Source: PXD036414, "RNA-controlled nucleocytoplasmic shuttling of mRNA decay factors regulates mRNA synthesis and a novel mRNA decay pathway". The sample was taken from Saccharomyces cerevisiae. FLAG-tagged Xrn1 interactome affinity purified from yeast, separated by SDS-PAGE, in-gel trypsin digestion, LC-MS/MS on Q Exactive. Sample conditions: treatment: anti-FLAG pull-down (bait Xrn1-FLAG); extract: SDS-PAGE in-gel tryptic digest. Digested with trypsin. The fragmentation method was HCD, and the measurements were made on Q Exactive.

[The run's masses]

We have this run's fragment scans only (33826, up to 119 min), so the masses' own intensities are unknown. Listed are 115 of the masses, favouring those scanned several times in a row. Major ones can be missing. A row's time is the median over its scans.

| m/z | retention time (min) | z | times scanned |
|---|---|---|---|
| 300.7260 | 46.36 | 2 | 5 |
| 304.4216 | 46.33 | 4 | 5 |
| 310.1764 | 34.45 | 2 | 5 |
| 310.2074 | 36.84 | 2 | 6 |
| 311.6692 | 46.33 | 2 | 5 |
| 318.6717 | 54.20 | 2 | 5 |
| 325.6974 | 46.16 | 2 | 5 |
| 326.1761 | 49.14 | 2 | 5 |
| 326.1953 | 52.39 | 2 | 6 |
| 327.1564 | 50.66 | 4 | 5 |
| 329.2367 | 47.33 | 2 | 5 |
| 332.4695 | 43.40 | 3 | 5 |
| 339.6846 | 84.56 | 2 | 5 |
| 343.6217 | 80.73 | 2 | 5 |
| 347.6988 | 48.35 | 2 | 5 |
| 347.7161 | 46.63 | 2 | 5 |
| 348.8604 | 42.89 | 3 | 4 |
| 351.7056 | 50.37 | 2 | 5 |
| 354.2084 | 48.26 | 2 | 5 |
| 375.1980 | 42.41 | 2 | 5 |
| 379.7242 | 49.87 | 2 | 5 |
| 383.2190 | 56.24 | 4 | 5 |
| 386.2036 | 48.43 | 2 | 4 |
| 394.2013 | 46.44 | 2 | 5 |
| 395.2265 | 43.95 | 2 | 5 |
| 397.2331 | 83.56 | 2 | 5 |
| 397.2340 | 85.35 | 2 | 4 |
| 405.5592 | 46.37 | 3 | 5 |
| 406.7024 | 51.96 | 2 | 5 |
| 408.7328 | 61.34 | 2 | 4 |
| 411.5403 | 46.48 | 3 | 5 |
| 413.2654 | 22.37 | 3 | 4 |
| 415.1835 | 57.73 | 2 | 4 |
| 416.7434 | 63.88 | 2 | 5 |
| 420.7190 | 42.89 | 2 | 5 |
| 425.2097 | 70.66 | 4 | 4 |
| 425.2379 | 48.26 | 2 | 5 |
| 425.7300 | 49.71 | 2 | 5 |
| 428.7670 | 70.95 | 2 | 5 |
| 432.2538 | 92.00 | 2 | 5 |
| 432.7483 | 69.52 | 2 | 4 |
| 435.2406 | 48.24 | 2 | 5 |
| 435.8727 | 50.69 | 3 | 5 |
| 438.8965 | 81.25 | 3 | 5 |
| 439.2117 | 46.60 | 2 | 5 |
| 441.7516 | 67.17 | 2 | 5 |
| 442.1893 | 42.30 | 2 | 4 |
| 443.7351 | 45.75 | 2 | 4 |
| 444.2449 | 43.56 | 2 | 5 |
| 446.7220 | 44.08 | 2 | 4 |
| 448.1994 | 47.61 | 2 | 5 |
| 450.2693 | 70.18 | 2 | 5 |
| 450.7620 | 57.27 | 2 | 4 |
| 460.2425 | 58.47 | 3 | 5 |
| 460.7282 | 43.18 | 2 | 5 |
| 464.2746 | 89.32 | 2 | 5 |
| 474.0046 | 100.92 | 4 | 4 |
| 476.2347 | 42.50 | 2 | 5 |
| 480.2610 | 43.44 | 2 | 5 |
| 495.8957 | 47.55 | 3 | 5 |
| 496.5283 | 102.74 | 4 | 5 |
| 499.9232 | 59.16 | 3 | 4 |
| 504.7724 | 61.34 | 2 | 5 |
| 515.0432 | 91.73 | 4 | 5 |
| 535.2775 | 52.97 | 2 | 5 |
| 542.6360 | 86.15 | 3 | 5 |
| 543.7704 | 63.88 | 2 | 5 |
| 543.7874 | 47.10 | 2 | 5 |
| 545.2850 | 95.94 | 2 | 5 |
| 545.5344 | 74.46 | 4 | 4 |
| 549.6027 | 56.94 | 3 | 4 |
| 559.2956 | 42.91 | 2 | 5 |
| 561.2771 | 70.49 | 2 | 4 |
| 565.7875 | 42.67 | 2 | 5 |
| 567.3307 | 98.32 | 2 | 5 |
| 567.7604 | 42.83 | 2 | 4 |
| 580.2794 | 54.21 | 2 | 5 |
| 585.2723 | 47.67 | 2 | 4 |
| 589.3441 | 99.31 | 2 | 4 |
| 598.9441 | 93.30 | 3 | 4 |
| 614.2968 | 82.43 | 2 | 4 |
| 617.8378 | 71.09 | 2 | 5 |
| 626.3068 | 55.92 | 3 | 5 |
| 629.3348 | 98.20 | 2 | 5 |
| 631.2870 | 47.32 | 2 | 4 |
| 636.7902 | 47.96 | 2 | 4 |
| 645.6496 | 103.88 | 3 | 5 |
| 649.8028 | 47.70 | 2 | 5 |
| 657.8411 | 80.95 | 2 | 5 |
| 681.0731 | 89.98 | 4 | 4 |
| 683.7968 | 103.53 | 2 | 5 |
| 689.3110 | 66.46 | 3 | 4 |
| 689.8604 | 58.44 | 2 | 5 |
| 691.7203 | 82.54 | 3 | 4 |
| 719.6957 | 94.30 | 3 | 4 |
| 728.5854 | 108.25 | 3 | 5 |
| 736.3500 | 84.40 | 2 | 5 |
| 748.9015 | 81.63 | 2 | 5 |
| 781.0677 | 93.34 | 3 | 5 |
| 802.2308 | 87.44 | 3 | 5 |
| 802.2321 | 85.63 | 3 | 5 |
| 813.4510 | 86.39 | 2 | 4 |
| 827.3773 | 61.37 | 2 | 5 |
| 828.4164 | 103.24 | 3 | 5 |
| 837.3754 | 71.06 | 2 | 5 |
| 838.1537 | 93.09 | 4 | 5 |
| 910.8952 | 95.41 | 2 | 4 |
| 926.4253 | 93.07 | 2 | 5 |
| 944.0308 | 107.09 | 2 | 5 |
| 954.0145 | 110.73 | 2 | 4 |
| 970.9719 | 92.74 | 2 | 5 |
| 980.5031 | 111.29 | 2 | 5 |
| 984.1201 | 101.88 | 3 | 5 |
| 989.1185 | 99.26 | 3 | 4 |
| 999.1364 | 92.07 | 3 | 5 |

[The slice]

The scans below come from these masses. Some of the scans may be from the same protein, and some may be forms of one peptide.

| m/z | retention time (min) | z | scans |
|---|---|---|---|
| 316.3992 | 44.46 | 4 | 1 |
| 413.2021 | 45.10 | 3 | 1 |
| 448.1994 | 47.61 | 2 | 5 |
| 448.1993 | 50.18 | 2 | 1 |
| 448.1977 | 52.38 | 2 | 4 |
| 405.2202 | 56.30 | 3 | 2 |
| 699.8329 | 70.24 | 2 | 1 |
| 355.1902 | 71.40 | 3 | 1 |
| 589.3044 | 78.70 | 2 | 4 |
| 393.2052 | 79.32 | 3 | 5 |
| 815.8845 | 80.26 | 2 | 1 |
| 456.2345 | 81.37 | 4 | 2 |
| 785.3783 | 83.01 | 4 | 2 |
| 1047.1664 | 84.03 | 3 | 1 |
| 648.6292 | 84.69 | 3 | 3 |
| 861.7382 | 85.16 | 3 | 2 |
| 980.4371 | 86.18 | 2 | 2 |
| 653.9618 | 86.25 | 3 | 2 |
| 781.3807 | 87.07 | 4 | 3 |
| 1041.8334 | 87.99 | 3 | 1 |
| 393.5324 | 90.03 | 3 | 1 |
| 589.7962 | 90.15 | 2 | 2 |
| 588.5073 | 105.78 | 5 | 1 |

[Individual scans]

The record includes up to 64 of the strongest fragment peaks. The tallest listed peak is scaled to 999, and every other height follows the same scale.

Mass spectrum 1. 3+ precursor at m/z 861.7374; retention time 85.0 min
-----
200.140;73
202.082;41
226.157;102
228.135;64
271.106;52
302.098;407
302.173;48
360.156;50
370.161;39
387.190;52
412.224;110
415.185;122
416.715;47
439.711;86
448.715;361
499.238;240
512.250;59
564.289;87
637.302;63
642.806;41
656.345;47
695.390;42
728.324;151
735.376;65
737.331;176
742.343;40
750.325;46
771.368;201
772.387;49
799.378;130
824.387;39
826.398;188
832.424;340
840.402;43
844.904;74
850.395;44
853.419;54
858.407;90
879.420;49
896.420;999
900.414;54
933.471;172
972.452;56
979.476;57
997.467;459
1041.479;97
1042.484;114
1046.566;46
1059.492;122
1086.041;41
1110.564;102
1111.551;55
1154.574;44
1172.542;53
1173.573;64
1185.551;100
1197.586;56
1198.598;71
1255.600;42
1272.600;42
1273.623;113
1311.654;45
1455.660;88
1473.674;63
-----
Likeliest peptide: GDEIPKGEPFDSNSITPGTEFM(ox)AK, 99%
From: 5'-3' exoribonuclease 1 (XRN1, P22147)
Identified fragments:
mz,ion
896.420,y(8)
997.467,y(9)
302.098,b(3)
448.715,y(8) 2+
832.424,y(8)-CH4SO
499.238,y(9) 2+
826.398,b(8)
737.331,b(14) 2+
933.471,y(9)-CH4SO
728.324,b(14)-H2O 2+
799.378,y(7)
415.185,b(4)
412.224,int PKGE
226.157,int PK
1110.564,y(10)
1185.551,b(11)
1455.660,b(14)-H2O
439.711,y(8)-H2O 2+
200.140,y(2)-H2O
1198.598,y(11) M+1
1473.674,b(14)
512.250,y(4)
972.452,y(18) 2+
1197.586,y(11)
387.190,a(4)
360.156,int PFD
879.420,y(16) 2+
302.173,int SIT
416.715,y(8)-CH4SO 2+
656.345,int PKGEPF
840.402,precursor-CH4SO 3+
202.082,int SN
742.343,y(6)

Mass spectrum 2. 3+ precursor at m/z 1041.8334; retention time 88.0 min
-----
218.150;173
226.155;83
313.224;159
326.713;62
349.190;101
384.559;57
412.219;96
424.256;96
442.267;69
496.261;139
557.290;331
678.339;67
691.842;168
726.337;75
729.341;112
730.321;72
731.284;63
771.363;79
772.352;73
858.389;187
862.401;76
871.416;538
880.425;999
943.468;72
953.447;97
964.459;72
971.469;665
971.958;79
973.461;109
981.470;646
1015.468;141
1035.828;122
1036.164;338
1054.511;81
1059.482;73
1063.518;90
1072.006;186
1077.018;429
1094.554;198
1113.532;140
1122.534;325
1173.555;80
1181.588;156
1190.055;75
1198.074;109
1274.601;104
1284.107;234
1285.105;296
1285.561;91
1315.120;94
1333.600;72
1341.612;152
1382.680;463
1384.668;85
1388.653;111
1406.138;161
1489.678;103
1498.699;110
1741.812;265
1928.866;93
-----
Likeliest peptide: KAIEN(deam)GDEIPKGEPFDSNSITPGTEFMAK, 99%
From: 5'-3' exoribonuclease 1 (XRN1, P22147)
Identified fragments:
mz,ion
880.425,y(8)
971.469,b(9)
981.470,y(9)
871.416,b(16) 2+
1382.680,b(13)
1077.018,y(20) 2+
1036.164,precursor-NH3 3+
557.290,b(5)
1122.534,b(21) 2+
1741.812,b(16)
1284.107,y(24) 2+
1094.554,y(10)
858.389,b(8)
1072.006,b(20) 2+
218.150,y(2)
691.842,b(13) 2+
1406.138,y(26) 2+
313.224,b(3)
1181.588,y(11)
1341.612,y(25) 2+
1015.468,b(19) 2+
1113.532,b(21)-H2O 2+
496.261,y(4)
1035.828,precursor-H2O 3+
729.341,b(7)
1198.074,y(22) 2+
1489.678,y(28)-NH3 2+
349.190,y(3)
953.447,b(9)-H2O
424.256,b(4)-H2O
412.219,int PKGE
1063.518,b(20)-NH3 2+
226.155,int PK
971.958,b(18) 2+
862.401,y(8)-H2O
726.337,y(6)
943.468,a(9)
442.267,b(4)

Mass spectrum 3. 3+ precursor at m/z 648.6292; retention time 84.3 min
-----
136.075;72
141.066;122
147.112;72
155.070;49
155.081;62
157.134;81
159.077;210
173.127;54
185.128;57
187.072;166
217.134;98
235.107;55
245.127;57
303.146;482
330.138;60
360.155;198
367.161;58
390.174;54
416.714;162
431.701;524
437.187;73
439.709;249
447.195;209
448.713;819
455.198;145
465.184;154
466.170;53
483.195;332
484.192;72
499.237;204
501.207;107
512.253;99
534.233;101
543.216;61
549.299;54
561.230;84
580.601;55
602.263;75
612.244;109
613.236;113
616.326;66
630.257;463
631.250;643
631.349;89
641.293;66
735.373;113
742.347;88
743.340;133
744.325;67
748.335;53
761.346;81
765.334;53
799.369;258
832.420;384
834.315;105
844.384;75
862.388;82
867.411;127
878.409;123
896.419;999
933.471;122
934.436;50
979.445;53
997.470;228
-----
Compared with scan 1, the neutral mass is about 639.32 Da lighter. Shared peaks include scan 1's y(4), y(6), y(7), y(8), y(8) 2+, y(9) and y(9) 2+. Shifted by that mass: scan 1's b(8) to 187.072 (b(2) here).
Likeliest peptide: GEPFDSNSITPGTEFM(ox)AK, 99%
From: 5'-3' exoribonuclease 1 (XRN1, P22147)
Identified fragments:
mz,ion
896.419,y(8)
448.713,y(8) 2+
832.420,y(8)-CH4SO
799.369,y(7)
439.709,y(8)-H2O 2+
997.470,y(9)
159.077,a(2)
499.237,y(9) 2+
360.155,int PFD
187.072,b(2)
416.714,y(8)-CH4SO 2+
878.409,y(8)-H2O
933.471,y(9)-CH4SO
735.373,y(7)-CH4SO
834.315,b(8)
512.253,y(4)
742.347,y(6)
561.230,int PFDSN
147.112,y(1)
641.293,y(5)
748.335,y(14)-H2O 2+
979.445,y(9)-H2O

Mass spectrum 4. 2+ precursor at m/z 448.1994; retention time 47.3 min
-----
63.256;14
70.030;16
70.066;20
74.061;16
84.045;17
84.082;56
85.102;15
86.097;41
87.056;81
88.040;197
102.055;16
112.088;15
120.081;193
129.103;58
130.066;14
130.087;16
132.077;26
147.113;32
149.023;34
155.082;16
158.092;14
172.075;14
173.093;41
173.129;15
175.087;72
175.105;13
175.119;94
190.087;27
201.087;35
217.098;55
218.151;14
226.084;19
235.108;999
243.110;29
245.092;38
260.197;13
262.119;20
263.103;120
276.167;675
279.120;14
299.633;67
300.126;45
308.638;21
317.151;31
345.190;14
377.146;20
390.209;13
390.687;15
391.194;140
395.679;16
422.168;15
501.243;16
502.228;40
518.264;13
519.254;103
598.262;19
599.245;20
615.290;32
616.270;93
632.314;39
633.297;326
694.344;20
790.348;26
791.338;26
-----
Likeliest peptide: DFNQN(deam)TR, 99%
From: 5'-3' exoribonuclease 1 (XRN1, P22147)
Identified fragments:
mz,ion
235.108,a(2)
276.167,y(2)
633.297,y(5)
88.040,a(1)
120.081,imm. F
391.194,y(3)
263.103,b(2)
519.254,y(4)
175.119,y(1)
616.270,y(5)-NH3
87.056,imm. N
502.228,y(4)-NH3
245.092,b(2)-H2O
615.290,y(5)-H2O
317.151,y(5) 2+
243.110,int NQ
308.638,y(5)-NH3 2+
262.119,int FN
377.146,b(3)
84.045,imm. Q-NH3
74.061,imm. T
501.243,y(4)-H2O
390.687,y(6) 2+
112.088,imm. R-NH3
158.092,y(1)-NH3

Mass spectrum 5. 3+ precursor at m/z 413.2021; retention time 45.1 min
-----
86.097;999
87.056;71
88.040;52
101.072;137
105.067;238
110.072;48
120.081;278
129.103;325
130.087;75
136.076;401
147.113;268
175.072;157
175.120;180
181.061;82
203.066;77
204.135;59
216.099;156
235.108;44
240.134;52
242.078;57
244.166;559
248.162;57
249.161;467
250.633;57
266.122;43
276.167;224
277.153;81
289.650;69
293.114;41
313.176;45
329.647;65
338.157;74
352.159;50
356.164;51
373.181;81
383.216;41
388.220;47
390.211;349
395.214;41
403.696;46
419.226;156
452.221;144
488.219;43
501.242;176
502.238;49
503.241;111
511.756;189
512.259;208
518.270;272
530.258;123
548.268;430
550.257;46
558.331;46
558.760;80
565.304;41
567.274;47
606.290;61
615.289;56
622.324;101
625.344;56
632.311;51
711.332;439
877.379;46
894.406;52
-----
Likeliest peptide: SQKDFNQNTR, 99%
From: 5'-3' exoribonuclease 1 (XRN1, P22147)
Identified fragments:
mz,ion
390.211,y(3)
120.081,imm. F
518.270,y(4)
276.167,y(2)
512.259,y(8) 2+ M+1
511.756,y(8) 2+
175.120,y(1)
501.242,y(4)-NH3
216.099,b(2)
101.072,imm. Q
503.241,y(8)-NH3 2+
373.181,y(3)-NH3
87.056,imm. N
606.290,b(5)
250.633,y(4)-H2O 2+
615.289,y(5)-NH3
894.406,y(7)
88.040,imm. D
632.311,y(5)
352.159,b(6)-NH3 2+
567.274,y(9)-NH3 2+
877.379,y(7)-NH3

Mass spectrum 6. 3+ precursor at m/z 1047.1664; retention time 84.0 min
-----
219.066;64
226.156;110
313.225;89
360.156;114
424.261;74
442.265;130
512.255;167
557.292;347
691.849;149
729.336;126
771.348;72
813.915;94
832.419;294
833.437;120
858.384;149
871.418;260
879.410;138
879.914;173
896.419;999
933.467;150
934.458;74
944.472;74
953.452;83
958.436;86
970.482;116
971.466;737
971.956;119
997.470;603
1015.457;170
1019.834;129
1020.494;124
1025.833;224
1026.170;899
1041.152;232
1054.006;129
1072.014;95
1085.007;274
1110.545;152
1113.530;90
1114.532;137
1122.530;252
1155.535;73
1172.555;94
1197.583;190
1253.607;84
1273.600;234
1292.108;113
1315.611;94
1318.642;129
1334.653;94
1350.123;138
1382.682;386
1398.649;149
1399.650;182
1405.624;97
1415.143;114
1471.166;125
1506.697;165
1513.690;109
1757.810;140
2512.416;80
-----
Compared with scan 2, this peptide measures about 16.00 Da heavier. Recurring here: scan 2's b(9), b(13), b(13) 2+, b(16) 2+, b(18) 2+, b(19) 2+, b(20) 2+ and b(21) 2+. Shifted by that mass: scan 2's y(4) to 512.255, y(8) to 896.419, y(9) to 997.470, y(10) to 1110.545, y(11) to 1197.583.
Likeliest peptide: KAIEN(deam)GDEIPKGEPFDSNSITPGTEFM(ox)AK, 99%
From: 5'-3' exoribonuclease 1 (XRN1, P22147)
Identified fragments:
mz,ion
896.419,y(8)
971.466,b(9)
997.470,y(9)
1382.682,b(13)
557.292,b(5)
832.419,y(8)-CH4SO
1085.007,y(20) 2+
871.418,b(16) 2+
1122.530,b(21) 2+
1041.152,precursor-H2O 3+
1025.833,precursor-CH4SO 3+
1197.583,y(11)
1399.650,y(13) M+1
879.914,y(16) 2+ M+1
1015.457,b(19) 2+
512.255,y(4)
1110.545,y(10)
933.467,y(9)-CH4SO
858.384,b(8)
1398.649,y(13)
691.849,b(13) 2+
1757.810,y(16)
879.410,y(16) 2+
442.265,b(4)
729.336,b(7)
971.956,b(18) 2+
360.156,int PFD
1292.108,y(24) 2+
226.156,int PK
1513.690,y(14)
1405.624,y(26)-NH3 2+
1072.014,b(20) 2+
813.915,b(15) 2+
1334.653,y(13)-CH4SO
1113.530,b(21)-H2O 2+
313.225,b(3)
953.452,b(9)-H2O
424.261,b(4)-H2O

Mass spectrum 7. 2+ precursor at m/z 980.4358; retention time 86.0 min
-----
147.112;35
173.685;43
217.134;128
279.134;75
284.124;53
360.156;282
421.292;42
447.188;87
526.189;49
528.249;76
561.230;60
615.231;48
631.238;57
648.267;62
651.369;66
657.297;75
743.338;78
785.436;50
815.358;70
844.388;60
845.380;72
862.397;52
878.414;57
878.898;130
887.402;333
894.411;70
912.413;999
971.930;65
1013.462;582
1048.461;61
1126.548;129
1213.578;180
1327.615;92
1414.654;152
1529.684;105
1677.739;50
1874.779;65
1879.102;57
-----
Against scan 3, the neutral mass is about 15.99 Da heavier. Shared peaks include scan 3's y(1). Shifted by that mass: that scan's y(4) to 528.249, y(5) to 657.297, y(7) to 815.358, y(8) to 912.413, y(9) to 1013.462.
Likeliest peptide: GEPFDSNSITPGTEFM(diox)AK, 85%; alternatively something unlisted, 15%
From: 5'-3' exoribonuclease 1 (XRN1, P22147)
Identified fragments:
mz,ion
912.413,y(8)
1013.462,y(9)
887.402,y(16) 2+
360.156,int PFD
1213.578,y(11)
1414.654,y(13)
878.898,y(16)-NH3 2+
1126.548,y(10)
1529.684,y(14)
1327.615,y(12)
447.188,int PFDS
528.249,y(4)
657.297,y(5)
815.358,y(7)
894.411,y(8)-H2O
971.930,precursor-NH3 2+
648.267,int PFDSNS
1048.461,b(10)
561.230,int PFDSN
284.124,b(3)
147.112,y(1)

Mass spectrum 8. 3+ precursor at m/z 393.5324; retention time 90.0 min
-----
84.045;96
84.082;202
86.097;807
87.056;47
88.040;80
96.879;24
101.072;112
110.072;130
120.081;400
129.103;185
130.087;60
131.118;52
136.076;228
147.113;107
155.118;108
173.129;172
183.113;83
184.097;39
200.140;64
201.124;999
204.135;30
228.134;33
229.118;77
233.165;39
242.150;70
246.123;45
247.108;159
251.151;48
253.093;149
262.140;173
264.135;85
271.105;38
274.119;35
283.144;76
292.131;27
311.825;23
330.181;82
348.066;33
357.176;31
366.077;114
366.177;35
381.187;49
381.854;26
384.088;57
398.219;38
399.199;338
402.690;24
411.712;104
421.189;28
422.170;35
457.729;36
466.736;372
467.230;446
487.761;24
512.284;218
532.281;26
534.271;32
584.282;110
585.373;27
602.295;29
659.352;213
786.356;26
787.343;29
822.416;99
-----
Likeliest peptide: N(deam)LQYFIHDK, 98%
From: 5'-3' exoribonuclease 1 (XRN1, P22147)
Identified fragments:
mz,ion
201.124,a(2)
86.097,imm. L/I
467.230,y(7)-NH3 2+
120.081,imm. F
466.736,y(7)-H2O 2+
399.199,y(3)
136.076,imm. Y
512.284,y(4)
659.352,y(5)
84.082,imm. K-NH3
129.103,y(1)-H2O
262.140,y(2)
253.093,int HD
110.072,imm. H
101.072,imm. Q
147.113,y(1)
411.712,y(6) 2+
822.416,y(6)
84.045,imm. Q-NH3
264.135,int QY-CO
330.181,y(5) 2+
88.040,a(1)
229.118,b(2)
242.150,int LQ
130.087,y(1)-NH3
381.187,y(3)-H2O
251.151,int IH
398.219,int FIH
366.177,int IHD
357.176,b(3)
292.131,int QY
532.281,y(8) 2+

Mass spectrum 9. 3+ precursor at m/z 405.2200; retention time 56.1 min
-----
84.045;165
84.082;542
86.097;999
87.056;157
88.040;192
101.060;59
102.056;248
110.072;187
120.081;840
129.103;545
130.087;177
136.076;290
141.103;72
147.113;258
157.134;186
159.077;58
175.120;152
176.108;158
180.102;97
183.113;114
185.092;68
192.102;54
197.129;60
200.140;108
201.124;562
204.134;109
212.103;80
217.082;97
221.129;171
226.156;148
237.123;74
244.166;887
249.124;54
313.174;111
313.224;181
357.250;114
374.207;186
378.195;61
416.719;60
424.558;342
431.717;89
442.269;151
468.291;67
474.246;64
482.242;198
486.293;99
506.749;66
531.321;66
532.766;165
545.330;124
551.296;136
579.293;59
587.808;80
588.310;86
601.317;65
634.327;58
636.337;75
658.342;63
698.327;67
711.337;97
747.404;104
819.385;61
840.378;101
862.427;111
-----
Likeliest peptide: KAIENGDEIPK, 99%
From: 5'-3' exoribonuclease 1 (XRN1, P22147)
Identified fragments:
mz,ion
86.097,imm. L/I
244.166,y(2)
129.103,y(1)-H2O
84.082,imm. K-NH3
147.113,y(1)
102.056,imm. E
88.040,imm. D
313.224,b(3)
130.087,y(1)-NH3
84.045,imm. E-H2O
87.056,imm. N
442.269,b(4)
226.156,y(2)-H2O
357.250,y(3)
183.113,b(2)-NH3
200.140,b(2)
840.378,b(8)-NH3
486.293,y(4)
711.337,b(7)-NH3
601.317,y(5)
658.342,y(6)

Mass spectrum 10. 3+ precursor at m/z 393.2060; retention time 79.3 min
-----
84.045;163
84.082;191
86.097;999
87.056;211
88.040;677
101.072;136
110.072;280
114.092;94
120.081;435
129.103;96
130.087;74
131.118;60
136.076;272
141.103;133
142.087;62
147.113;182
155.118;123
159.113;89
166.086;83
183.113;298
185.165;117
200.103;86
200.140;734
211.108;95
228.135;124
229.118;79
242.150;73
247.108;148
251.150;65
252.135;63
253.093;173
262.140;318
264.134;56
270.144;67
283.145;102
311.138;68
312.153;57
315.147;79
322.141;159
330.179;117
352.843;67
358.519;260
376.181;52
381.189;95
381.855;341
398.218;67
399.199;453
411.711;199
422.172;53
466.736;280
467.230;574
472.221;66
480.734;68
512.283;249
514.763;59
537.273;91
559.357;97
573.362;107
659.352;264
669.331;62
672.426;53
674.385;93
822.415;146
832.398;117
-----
Relative to scan 8, the neutral mass is about 0.98 Da lighter. Shared peaks include scan 8's y(1), y(2), y(3), y(4), y(5), y(5) 2+, y(6) and y(6) 2+. Shifted by that mass: scan 8's b(2) to 228.135.
Likeliest peptide: NLQYFIHDK, 99%
From: 5'-3' exoribonuclease 1 (XRN1, P22147)
Identified fragments:
mz,ion
86.097,imm. L/I
200.140,a(2)
88.040,imm. D
467.230,y(7)-NH3 2+
399.199,y(3)
120.081,imm. F
262.140,y(2)
110.072,imm. H
466.736,y(7)-H2O 2+
136.076,imm. Y
659.352,y(5)
512.283,y(4)
87.056,a(1)
411.711,y(6) 2+
84.082,imm. K-NH3
147.113,y(1)
253.093,int HD
84.045,imm. Q-NH3
822.415,y(6)
101.072,imm. Q
228.135,b(2)
330.179,y(5) 2+
283.145,int YF-CO
129.103,y(1)-H2O
381.189,y(3)-H2O
211.108,b(2)-NH3
200.103,y(3) 2+
130.087,y(1)-NH3
242.150,int LQ
311.138,int YF
398.218,int FIH
251.150,int IH

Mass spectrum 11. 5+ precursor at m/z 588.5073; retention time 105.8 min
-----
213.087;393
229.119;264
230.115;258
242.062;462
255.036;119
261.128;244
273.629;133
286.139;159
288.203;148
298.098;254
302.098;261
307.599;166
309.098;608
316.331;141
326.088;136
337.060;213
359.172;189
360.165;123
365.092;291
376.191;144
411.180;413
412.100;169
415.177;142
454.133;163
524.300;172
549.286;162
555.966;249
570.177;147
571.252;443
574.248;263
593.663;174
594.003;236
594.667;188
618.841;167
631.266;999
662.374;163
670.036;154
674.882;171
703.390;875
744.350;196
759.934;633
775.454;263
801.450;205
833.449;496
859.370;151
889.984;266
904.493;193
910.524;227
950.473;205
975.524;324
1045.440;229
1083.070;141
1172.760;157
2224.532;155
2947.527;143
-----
Likeliest peptide: HC(cam)IYGLDADLIM(ox)LGLSTHGPHFALLR selected as M+2, 99%
From: 5'-3' exoribonuclease 1 (XRN1, P22147)
Identified fragments:
mz,ion
631.266,b(5)
703.390,y(13) 2+
759.934,y(14) 2+
833.449,y(15) 2+
411.180,b(3)
889.984,y(16) 2+
229.119,int LD
574.248,b(4)
302.098,int DAD
298.098,b(2)
555.966,y(15) 3+
261.128,int IM(ox)
594.003,y(16) 3+ M+1
1045.440,b(9)
910.524,y(8)
801.450,y(15)-CH4SO 2+
744.350,b(6)
593.663,y(16) 3+
524.300,y(9) 2+
674.882,y(12) 2+
286.139,int GLD
859.370,b(7)
288.203,y(2)

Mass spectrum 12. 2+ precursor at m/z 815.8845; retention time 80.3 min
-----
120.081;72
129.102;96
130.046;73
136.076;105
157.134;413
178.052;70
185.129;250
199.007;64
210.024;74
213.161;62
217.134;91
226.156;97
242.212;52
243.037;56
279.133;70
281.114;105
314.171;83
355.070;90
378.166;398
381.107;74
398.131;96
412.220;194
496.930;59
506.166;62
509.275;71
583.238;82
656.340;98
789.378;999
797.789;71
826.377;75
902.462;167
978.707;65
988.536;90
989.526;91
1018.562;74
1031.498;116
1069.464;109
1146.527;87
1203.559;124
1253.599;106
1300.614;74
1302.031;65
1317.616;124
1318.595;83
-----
Likeliest peptide: AIENGDEIPKGEPFD, 99%
From: 5'-3' exoribonuclease 1 (XRN1, P22147)
Identified fragments:
mz,ion
789.378,y(7)
157.134,a(2)
378.166,y(3)
185.129,b(2)
412.220,int PKGE
902.462,y(8)
1203.559,y(11)
1031.498,y(9)
1253.599,b(12)
281.114,y(2)
656.340,int PKGEPF
226.156,int PK
1146.527,y(10)
314.171,b(3)
583.238,b(6)-NH3
120.081,imm. F
509.275,int PKGEP

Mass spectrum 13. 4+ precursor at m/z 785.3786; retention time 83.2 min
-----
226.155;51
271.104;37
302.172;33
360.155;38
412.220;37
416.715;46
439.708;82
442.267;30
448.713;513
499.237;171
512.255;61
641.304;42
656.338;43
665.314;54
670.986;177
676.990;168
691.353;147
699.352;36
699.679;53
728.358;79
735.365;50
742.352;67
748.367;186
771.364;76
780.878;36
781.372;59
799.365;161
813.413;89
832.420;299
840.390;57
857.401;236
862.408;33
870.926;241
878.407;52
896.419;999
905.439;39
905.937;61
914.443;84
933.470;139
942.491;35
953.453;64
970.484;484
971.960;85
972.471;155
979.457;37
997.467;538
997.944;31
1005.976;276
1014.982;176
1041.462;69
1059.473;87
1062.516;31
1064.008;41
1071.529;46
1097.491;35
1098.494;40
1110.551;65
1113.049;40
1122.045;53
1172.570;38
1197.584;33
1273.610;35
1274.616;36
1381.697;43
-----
Compared with scan 6, this peptide measures about 0.99 Da lighter. The peaks in common include that scan's b(4), y(4), y(8), y(9), y(10) and y(11). Shifted by that mass, divided by the ion's charge: that scan's b(7) to 728.358, b(8) to 857.401, b(9) to 970.484, b(13) to 1381.697, b(13) 2+ to 691.353.
Likeliest peptide: KAIENGDEIPKGEPFDSNSITPGTEFM(ox)AK, 99%
From: 5'-3' exoribonuclease 1 (XRN1, P22147)
Identified fragments:
mz,ion
896.419,y(8)
997.467,y(9)
448.713,y(8) 2+
970.484,b(9)
832.420,y(8)-CH4SO
1005.976,b(19)-H2O 2+
870.926,b(16) 2+
857.401,b(8)
748.367,b(21) 3+
1014.982,b(19) 2+
499.237,y(9) 2+
676.990,b(19) 3+
799.365,y(7)
691.353,b(13) 2+
933.470,y(9)-CH4SO
813.413,b(15) 2+
914.443,b(17) 2+
439.708,y(8)-H2O 2+
728.358,b(7)
742.352,y(6)
1110.551,y(10)
953.453,b(9)-NH3
512.255,y(4)
905.937,b(17)-NH3 2+
1122.045,b(21) 2+
878.407,y(8)-H2O
226.155,int PK
735.365,y(7)-CH4SO
1071.529,b(20) 2+
416.715,y(8)-CH4SO 2+
1381.697,b(13)
656.338,int PKGEPF
1113.049,b(21)-H2O 2+
905.439,b(17)-H2O 2+
360.155,int PFD
412.220,int PKGE
979.457,y(9)-H2O
780.878,precursor-H2O 4+
942.491,a(9)
862.408,b(16)-NH3 2+
1197.584,y(11)
302.172,int SIT
1062.516,b(20)-H2O 2+
442.267,b(4)

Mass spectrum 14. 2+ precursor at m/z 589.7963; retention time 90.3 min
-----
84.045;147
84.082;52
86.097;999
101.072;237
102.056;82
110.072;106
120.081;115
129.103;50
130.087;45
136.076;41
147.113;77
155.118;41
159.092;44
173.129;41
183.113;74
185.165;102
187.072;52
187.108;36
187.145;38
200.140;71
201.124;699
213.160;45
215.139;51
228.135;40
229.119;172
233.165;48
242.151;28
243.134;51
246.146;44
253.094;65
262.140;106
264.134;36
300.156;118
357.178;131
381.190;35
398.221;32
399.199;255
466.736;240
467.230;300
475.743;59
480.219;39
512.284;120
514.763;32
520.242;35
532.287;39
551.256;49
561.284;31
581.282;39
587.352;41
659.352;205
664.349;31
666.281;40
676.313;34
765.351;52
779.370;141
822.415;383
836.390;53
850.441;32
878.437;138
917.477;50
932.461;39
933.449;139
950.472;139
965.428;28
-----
The same neutral mass as scan 8, at another charge and at about the same time. The peaks in common include scan 8's b(3), y(1), y(2), y(3), y(4), y(5), y(6) and y(8) 2+.
Likeliest peptide: N(deam)LQYFIHDK, 99%
From: 5'-3' exoribonuclease 1 (XRN1, P22147)
Identified fragments:
mz,ion
86.097,imm. L/I
201.124,a(2)
822.415,y(6)
467.230,y(7)-NH3 2+
399.199,y(3)
466.736,y(7)-H2O 2+
101.072,imm. Q
659.352,y(5)
229.119,b(2)
84.045,imm. Q-NH3
933.449,y(7)-NH3
950.472,y(7)
357.178,b(3)
512.284,y(4)
120.081,imm. F
110.072,imm. H
262.140,y(2)
147.113,y(1)
253.094,int HD
475.743,y(7) 2+
84.082,imm. K-NH3
129.103,y(1)-H2O
130.087,y(1)-NH3
136.076,imm. Y
532.287,y(8) 2+
581.282,precursor-NH3 2+
932.461,y(7)-H2O
520.242,b(4)
381.190,y(3)-H2O
398.221,int FIH
561.284,int YFIH
242.151,int LQ

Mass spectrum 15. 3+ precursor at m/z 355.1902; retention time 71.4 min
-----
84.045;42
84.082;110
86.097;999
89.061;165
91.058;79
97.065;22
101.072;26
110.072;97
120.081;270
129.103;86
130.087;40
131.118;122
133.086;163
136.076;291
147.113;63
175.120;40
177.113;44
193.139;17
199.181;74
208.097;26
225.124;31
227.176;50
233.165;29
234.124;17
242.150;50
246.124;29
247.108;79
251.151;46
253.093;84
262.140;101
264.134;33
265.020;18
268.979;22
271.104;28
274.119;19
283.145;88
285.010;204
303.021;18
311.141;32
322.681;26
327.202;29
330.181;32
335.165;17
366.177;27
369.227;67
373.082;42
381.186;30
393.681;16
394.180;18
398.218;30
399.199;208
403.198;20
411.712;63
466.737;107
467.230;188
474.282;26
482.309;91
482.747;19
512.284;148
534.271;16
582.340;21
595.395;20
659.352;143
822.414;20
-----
Relative to scan 10, the neutral mass is about 114.05 Da lighter. Shared peaks include scan 10's y(1), y(2), y(3), y(4), y(5), y(5) 2+, y(6) and y(6) 2+.
Likeliest peptide: LQYFIHDK, 99%
From: 5'-3' exoribonuclease 1 (XRN1, P22147)
Identified fragments:
mz,ion
86.097,imm. L/I
136.076,imm. Y
120.081,imm. F
399.199,y(3)
467.230,y(7)-NH3 2+
512.284,y(4)
659.352,y(5)
84.082,imm. K-NH3
466.737,y(7)-H2O 2+
262.140,y(2)
110.072,imm. H
283.145,int YF-CO
129.103,y(1)-H2O
253.093,int HD
411.712,y(6) 2+
147.113,y(1)
242.150,b(2)
251.151,int IH
84.045,imm. Q-NH3
130.087,y(1)-NH3
330.181,y(5) 2+
311.141,int YF
225.124,b(2)-NH3
398.218,int FIH
381.186,y(3)-H2O
366.177,int IHD
101.072,imm. Q
822.414,y(6)
403.198,y(6)-NH3 2+
534.271,b(4)-H2O

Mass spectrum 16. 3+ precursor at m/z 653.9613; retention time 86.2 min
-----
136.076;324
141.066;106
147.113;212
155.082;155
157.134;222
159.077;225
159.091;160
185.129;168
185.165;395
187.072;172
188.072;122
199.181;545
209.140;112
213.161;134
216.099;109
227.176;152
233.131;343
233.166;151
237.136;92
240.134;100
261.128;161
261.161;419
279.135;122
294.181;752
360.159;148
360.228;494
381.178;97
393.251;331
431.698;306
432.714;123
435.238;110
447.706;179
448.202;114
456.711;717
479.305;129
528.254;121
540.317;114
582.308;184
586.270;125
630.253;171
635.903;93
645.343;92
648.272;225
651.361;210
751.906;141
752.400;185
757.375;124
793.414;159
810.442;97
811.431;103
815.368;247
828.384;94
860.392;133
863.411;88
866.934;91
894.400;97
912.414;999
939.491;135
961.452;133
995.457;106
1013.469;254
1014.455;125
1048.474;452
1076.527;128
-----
Likeliest peptide: GEPFDSNSITPGTEFM(diox)AK, 40%; alternatively something unlisted, 60%
From: 5'-3' exoribonuclease 1 (XRN1, P22147), if the peptide is right
Identified fragments:
mz,ion
912.414,y(8)
456.711,y(8) 2+
1048.474,b(10)
1013.469,y(9)
815.368,y(7)
159.077,a(2)
648.272,precursor-NH3 3+
147.113,y(1)
447.706,y(8)-H2O 2+
187.072,b(2)
360.159,int PFD
528.254,y(4)
448.202,y(8)-NH3 2+
995.457,y(9)-H2O
381.178,y(3)
894.400,y(8)-H2O

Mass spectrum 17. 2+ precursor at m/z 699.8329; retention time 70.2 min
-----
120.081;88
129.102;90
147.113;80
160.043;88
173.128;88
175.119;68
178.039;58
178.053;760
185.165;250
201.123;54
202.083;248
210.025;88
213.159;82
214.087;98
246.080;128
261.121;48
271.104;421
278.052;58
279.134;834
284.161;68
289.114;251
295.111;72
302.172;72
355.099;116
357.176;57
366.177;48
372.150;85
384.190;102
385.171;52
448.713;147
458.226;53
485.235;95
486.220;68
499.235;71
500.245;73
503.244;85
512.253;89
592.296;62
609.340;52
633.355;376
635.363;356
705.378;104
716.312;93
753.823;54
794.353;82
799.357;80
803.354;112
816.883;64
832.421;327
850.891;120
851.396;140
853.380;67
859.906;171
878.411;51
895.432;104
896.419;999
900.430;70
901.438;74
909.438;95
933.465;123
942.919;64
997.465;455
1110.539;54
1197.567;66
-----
Compared with scan 3, the neutral mass is about 545.21 Da lighter. Shared peaks include that scan's y(1), y(4), y(7), y(8), y(8) 2+, y(9) and y(9) 2+.
Likeliest peptide: SNSITPGTEFM(ox)AK, 99%
From: 5'-3' exoribonuclease 1 (XRN1, P22147)
Identified fragments:
mz,ion
896.419,y(8)
997.465,y(9)
271.104,b(3)-H2O
832.421,y(8)-CH4SO
289.114,b(3)
202.083,b(2)
448.713,y(8) 2+
933.465,y(9)-CH4SO
384.190,b(4)-H2O
485.235,b(5)-H2O
129.102,y(1)-H2O
512.253,y(4)
120.081,imm. F
503.244,b(5)
799.357,y(7)
147.113,y(1)
302.172,int SIT
499.235,y(9) 2+
284.161,int SIT-H2O
486.220,b(5)-NH3
1197.567,y(11)
357.176,int TPGT
1110.539,y(10)
201.123,y(2)-NH3
385.171,b(4)-NH3
878.411,y(8)-H2O
261.121,a(3)

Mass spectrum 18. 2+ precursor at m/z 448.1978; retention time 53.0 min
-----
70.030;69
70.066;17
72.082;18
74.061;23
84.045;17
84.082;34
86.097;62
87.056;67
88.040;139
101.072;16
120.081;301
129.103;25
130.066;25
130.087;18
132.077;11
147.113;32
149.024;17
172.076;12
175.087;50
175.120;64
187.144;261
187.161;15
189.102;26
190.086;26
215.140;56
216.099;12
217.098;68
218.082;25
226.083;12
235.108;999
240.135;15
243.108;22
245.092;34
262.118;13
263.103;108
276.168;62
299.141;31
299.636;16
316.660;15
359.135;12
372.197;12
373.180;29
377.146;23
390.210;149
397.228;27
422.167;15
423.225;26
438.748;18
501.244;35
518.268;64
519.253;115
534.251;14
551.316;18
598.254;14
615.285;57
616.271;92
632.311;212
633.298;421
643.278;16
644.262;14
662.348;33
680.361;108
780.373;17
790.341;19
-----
The same precursor as scan 4, but 6 min later. A modification may sit on another residue here, which would move the fragments between the two sites. The peaks in common include scan 4's b(2), b(3), y(1), y(2), y(4) and y(5).
Likeliest peptide: DFNQ(deam)NTR, 90%; alternatively DFN(deam)QNTR, 5%
Positional isomers that this scan does not fully resolve.
From: 5'-3' exoribonuclease 1 (XRN1, P22147)
Identified fragments, taking the likeliest candidate:
mz,ion
235.108,a(2)
633.298,y(5)
120.081,imm. F
390.210,y(3)
88.040,a(1)
519.253,y(4)
263.103,b(2)
616.271,y(5)-NH3
87.056,imm. N
175.120,y(1)
276.168,y(2)
615.285,y(5)-H2O
501.244,y(4)-H2O
245.092,b(2)-H2O
373.180,y(3)-NH3
377.146,b(3)
74.061,imm. T
780.373,y(6)
262.118,int FN
372.197,y(3)-H2O
359.135,b(3)-H2O
216.099,int NT

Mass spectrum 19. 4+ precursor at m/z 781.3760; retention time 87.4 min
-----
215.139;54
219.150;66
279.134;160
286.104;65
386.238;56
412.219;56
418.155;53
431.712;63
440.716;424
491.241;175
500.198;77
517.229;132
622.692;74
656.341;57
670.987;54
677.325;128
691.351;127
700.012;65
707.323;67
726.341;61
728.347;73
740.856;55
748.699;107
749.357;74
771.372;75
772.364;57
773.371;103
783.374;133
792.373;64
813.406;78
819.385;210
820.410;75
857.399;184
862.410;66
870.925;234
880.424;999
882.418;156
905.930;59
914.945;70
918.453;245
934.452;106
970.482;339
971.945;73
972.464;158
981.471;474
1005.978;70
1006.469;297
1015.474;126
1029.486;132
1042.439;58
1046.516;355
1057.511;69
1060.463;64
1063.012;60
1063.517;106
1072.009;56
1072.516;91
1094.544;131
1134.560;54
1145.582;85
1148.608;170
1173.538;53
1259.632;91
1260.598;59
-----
Compared with scan 2, the neutral mass is about 1.00 Da lighter. Recurring here: scan 2's y(6), y(8), y(9) and y(10). Moved by the same mass, divided by the ion's charge: that scan's b(7) to 728.347, b(8) to 857.399, b(9) to 970.482, b(13) 2+ to 691.351, b(16) 2+ to 870.925.
Likeliest peptide: KAIENGDEIPKGEPFDSNSITPGTEFMAK, 90%
From: 5'-3' exoribonuclease 1 (XRN1, P22147)
Identified fragments:
mz,ion
880.424,y(8)
981.471,y(9)
440.716,y(8) 2+
970.482,b(9)
1006.469,b(19)-NH3 2+
870.925,b(16) 2+
857.399,b(8)
491.241,y(9) 2+
783.374,y(7)
1094.544,y(10)
691.351,b(13) 2+
1063.517,b(20)-NH3 2+ M+1
813.406,b(15) 2+
749.357,y(14) 2+
728.347,b(7)
1005.978,b(19)-H2O 2+
862.410,y(8)-H2O
431.712,y(8)-H2O 2+
726.341,y(6)
1063.012,b(20)-NH3 2+
905.930,b(17)-NH3 2+
656.341,int PKGEPF
412.219,int PKGE
215.139,int IT

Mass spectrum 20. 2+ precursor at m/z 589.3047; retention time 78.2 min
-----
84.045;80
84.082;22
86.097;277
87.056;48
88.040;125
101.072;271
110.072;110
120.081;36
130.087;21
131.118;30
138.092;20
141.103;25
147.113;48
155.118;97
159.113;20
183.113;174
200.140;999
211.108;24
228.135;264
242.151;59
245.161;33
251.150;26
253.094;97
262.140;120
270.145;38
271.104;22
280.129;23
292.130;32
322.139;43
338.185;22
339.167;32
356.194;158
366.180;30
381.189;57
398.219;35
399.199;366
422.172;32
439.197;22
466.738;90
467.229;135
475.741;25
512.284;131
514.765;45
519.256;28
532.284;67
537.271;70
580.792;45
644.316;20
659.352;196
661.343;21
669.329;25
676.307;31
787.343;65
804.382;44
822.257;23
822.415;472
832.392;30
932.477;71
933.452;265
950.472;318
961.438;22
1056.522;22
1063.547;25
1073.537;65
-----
Same neutral mass as scan 10, at another charge. Recurring here: that scan's b(2), y(1), y(2), y(3), y(4), y(5) and y(6).
Likeliest peptide: NLQYFIHDK, 99%
From: 5'-3' exoribonuclease 1 (XRN1, P22147)
Identified fragments:
mz,ion
200.140,a(2)
822.415,y(6)
399.199,y(3)
950.472,y(7)
86.097,imm. L/I
101.072,imm. Q
933.452,y(7)-NH3
228.135,b(2)
659.352,y(5)
356.194,b(3)
467.229,y(7)-NH3 2+
512.284,y(4)
88.040,imm. D
262.140,y(2)
110.072,imm. H
253.094,int HD
466.738,y(7)-H2O 2+
84.045,imm. Q-NH3
532.284,y(8) 2+
242.151,int LQ
381.189,y(3)-H2O
87.056,a(1)
147.113,y(1)
580.792,precursor-NH3 2+
120.081,imm. F
398.219,int FIH
339.167,b(3)-NH3
292.130,int QY
366.180,int IHD
519.256,b(4)
251.150,int IH
475.741,y(7) 2+
211.108,b(2)-NH3
84.082,imm. K-NH3
439.197,int QYF
338.185,b(3)-H2O
130.087,y(1)-NH3

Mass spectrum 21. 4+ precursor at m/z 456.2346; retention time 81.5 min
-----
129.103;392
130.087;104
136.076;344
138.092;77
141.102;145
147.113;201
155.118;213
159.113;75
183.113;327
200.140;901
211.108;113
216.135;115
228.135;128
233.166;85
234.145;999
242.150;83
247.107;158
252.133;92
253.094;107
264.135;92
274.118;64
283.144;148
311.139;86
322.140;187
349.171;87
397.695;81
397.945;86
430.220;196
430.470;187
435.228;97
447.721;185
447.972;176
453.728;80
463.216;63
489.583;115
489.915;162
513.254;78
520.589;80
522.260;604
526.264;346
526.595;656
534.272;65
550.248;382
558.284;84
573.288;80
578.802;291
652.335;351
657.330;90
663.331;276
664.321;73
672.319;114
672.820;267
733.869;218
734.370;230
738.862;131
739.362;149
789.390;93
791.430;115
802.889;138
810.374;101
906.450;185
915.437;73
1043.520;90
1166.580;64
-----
Compared with scan 10, the neutral mass is about 644.31 Da heavier. The peaks in common include that scan's b(2) and y(1). Shifted by that mass, divided by the ion's charge: that scan's y(2) to 906.450 (y(8) here), y(3) to 1043.520 (y(9) here), y(3) 2+ to 522.260 (y(9) 2+ here), y(5) 2+ to 652.335 (y(11) 2+ here), y(6) 2+ to 733.869 (y(12) 2+ here).
Likeliest peptide: NLQYFIHDKISNDSK, 99%
From: 5'-3' exoribonuclease 1 (XRN1, P22147)
Identified fragments:
mz,ion
234.145,y(2)
200.140,a(2)
522.260,y(9) 2+
129.103,y(1)-H2O
550.248,y(5)
652.335,y(11) 2+
136.076,imm. Y
578.802,y(10) 2+
663.331,y(6)
734.370,y(12) 2+ M+1
733.869,y(12) 2+
147.113,y(1)
906.450,y(8)
489.915,y(12) 3+ M+1
283.144,int YF-CO
228.135,b(2)
791.430,y(7)
216.135,y(2)-H2O
489.583,y(12) 3+
211.108,b(2)-NH3
253.094,int HD
130.087,y(1)-NH3
435.228,y(11) 3+
789.390,y(13)-NH3 2+
1043.520,y(9)
349.171,y(3)
311.139,int YF
242.150,int LQ
453.728,y(8) 2+
513.254,y(9)-H2O 2+
463.216,y(4)

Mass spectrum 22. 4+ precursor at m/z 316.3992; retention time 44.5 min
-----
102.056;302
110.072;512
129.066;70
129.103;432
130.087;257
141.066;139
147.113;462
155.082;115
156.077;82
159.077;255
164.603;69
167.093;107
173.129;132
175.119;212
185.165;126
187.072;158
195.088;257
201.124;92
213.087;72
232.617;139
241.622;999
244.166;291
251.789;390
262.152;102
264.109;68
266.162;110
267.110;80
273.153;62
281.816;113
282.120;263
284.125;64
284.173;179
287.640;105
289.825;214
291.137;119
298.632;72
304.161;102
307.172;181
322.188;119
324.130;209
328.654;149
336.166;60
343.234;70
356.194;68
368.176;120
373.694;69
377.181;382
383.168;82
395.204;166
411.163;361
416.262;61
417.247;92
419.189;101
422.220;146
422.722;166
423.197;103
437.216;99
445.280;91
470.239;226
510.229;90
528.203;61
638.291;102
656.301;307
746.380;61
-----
Likeliest peptide: SGHEVPGEGEHK, 99%
From: 5'-3' exoribonuclease 1 (XRN1, P22147)
Identified fragments:
mz,ion
110.072,imm. H
147.113,y(1)
129.103,y(1)-H2O
251.789,y(7) 3+
377.181,y(7) 2+
411.163,b(4)
656.301,y(6)
102.056,imm. E
282.120,b(3)
130.087,y(1)-NH3
470.239,y(4)
324.130,int GHE
284.173,y(2)
395.204,y(3)-H2O
328.654,y(6) 2+
368.176,y(7)-H2O 2+
291.137,y(5)-H2O 2+
266.162,y(2)-H2O
423.197,int GHEV
638.291,y(6)-H2O
510.229,b(5)
383.168,a(4)
264.109,b(3)-H2O
284.125,int PGE

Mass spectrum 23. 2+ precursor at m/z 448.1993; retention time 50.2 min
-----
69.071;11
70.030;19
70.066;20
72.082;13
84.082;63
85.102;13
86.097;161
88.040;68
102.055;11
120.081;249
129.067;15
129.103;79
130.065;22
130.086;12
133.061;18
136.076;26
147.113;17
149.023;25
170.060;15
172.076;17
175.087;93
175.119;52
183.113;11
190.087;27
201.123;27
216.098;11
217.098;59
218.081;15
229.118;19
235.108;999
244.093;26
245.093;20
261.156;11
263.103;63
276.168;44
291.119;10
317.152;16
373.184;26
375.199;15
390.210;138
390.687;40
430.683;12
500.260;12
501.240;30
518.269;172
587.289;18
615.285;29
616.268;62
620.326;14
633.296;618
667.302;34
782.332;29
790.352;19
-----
Same precursor as scan 4, but 3 min later. A modification may sit on another residue here, which would move the fragments between the two sites. The peaks in common include that scan's b(2), y(1), y(2), y(5), y(5) 2+ and y(6) 2+.
Likeliest peptide: DFN(deam)QNTR, 99%
From: 5'-3' exoribonuclease 1 (XRN1, P22147)
Identified fragments:
mz,ion
235.108,a(2)
633.296,y(5)
120.081,imm. F
518.269,y(4)
390.210,y(3)
88.040,a(1)
263.103,b(2)
616.268,y(5)-NH3
175.119,y(1)
276.168,y(2)
390.687,y(6) 2+
501.240,y(4)-NH3
615.285,y(5)-H2O
244.093,int N(deam)Q
373.184,y(3)-NH3
245.093,b(2)-H2O
317.152,y(5) 2+
500.260,y(4)-H2O
216.098,int NT

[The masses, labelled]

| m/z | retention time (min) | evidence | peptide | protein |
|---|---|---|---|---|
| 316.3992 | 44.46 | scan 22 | SGHEVPGEGEHK | XRN1 |
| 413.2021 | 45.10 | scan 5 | SQKDFNQNTR | XRN1 |
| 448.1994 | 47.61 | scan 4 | DFNQN(deam)TR | XRN1 |
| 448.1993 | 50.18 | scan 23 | DFN(deam)QNTR | XRN1 |
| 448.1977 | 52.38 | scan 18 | DFNQ(deam)NTR (site uncertain) | XRN1 |
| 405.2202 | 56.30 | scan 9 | KAIENGDEIPK | XRN1 |
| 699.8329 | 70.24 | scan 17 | SNSITPGTEFM(ox)AK | XRN1 |
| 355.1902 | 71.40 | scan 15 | LQYFIHDK | XRN1 |
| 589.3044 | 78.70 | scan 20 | NLQYFIHDK | XRN1 |
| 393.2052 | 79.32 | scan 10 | NLQYFIHDK | XRN1 |
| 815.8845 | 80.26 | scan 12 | AIENGDEIPKGEPFD | XRN1 |
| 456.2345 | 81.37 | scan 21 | NLQYFIHDKISNDSK | XRN1 |
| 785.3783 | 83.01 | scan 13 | KAIENGDEIPKGEPFDSNSITPGTEFM(ox)AK | XRN1 |
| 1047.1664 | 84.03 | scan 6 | KAIEN(deam)GDEIPKGEPFDSNSITPGTEFM(ox)AK | XRN1 |
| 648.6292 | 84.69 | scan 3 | GEPFDSNSITPGTEFM(ox)AK | XRN1 |
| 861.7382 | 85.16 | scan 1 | GDEIPKGEPFDSNSITPGTEFM(ox)AK | XRN1 |
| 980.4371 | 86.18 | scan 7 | GEPFDSNSITPGTEFM(diox)AK | XRN1 |
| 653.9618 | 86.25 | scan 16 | GEPFDSNSITPGTEFM(diox)AK (only a guess) | XRN1, if the peptide is right |
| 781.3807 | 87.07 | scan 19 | KAIENGDEIPKGEPFDSNSITPGTEFMAK | XRN1 |
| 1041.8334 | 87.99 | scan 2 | KAIEN(deam)GDEIPKGEPFDSNSITPGTEFMAK | XRN1 |
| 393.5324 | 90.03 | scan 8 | N(deam)LQYFIHDK | XRN1 |
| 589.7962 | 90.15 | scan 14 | N(deam)LQYFIHDK | XRN1 |
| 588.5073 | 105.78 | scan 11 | HC(cam)IYGLDADLIM(ox)LGLSTHGPHFALLR selected as M+2 | XRN1 |

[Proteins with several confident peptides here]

- Scans 1, 2, 3, 4, 5, 6, 7, 8, 9, 10, 11, 12, 13, 14, 15, 17, 18, 19, 20, 21, 22 and 23: 13 peptides of 5'-3' exoribonuclease 1 (XRN1, P22147). These scans cover residues 114-142, 146-160, 169-180 and 190-225 of its 1528 residues. Scan 16 may belong here too.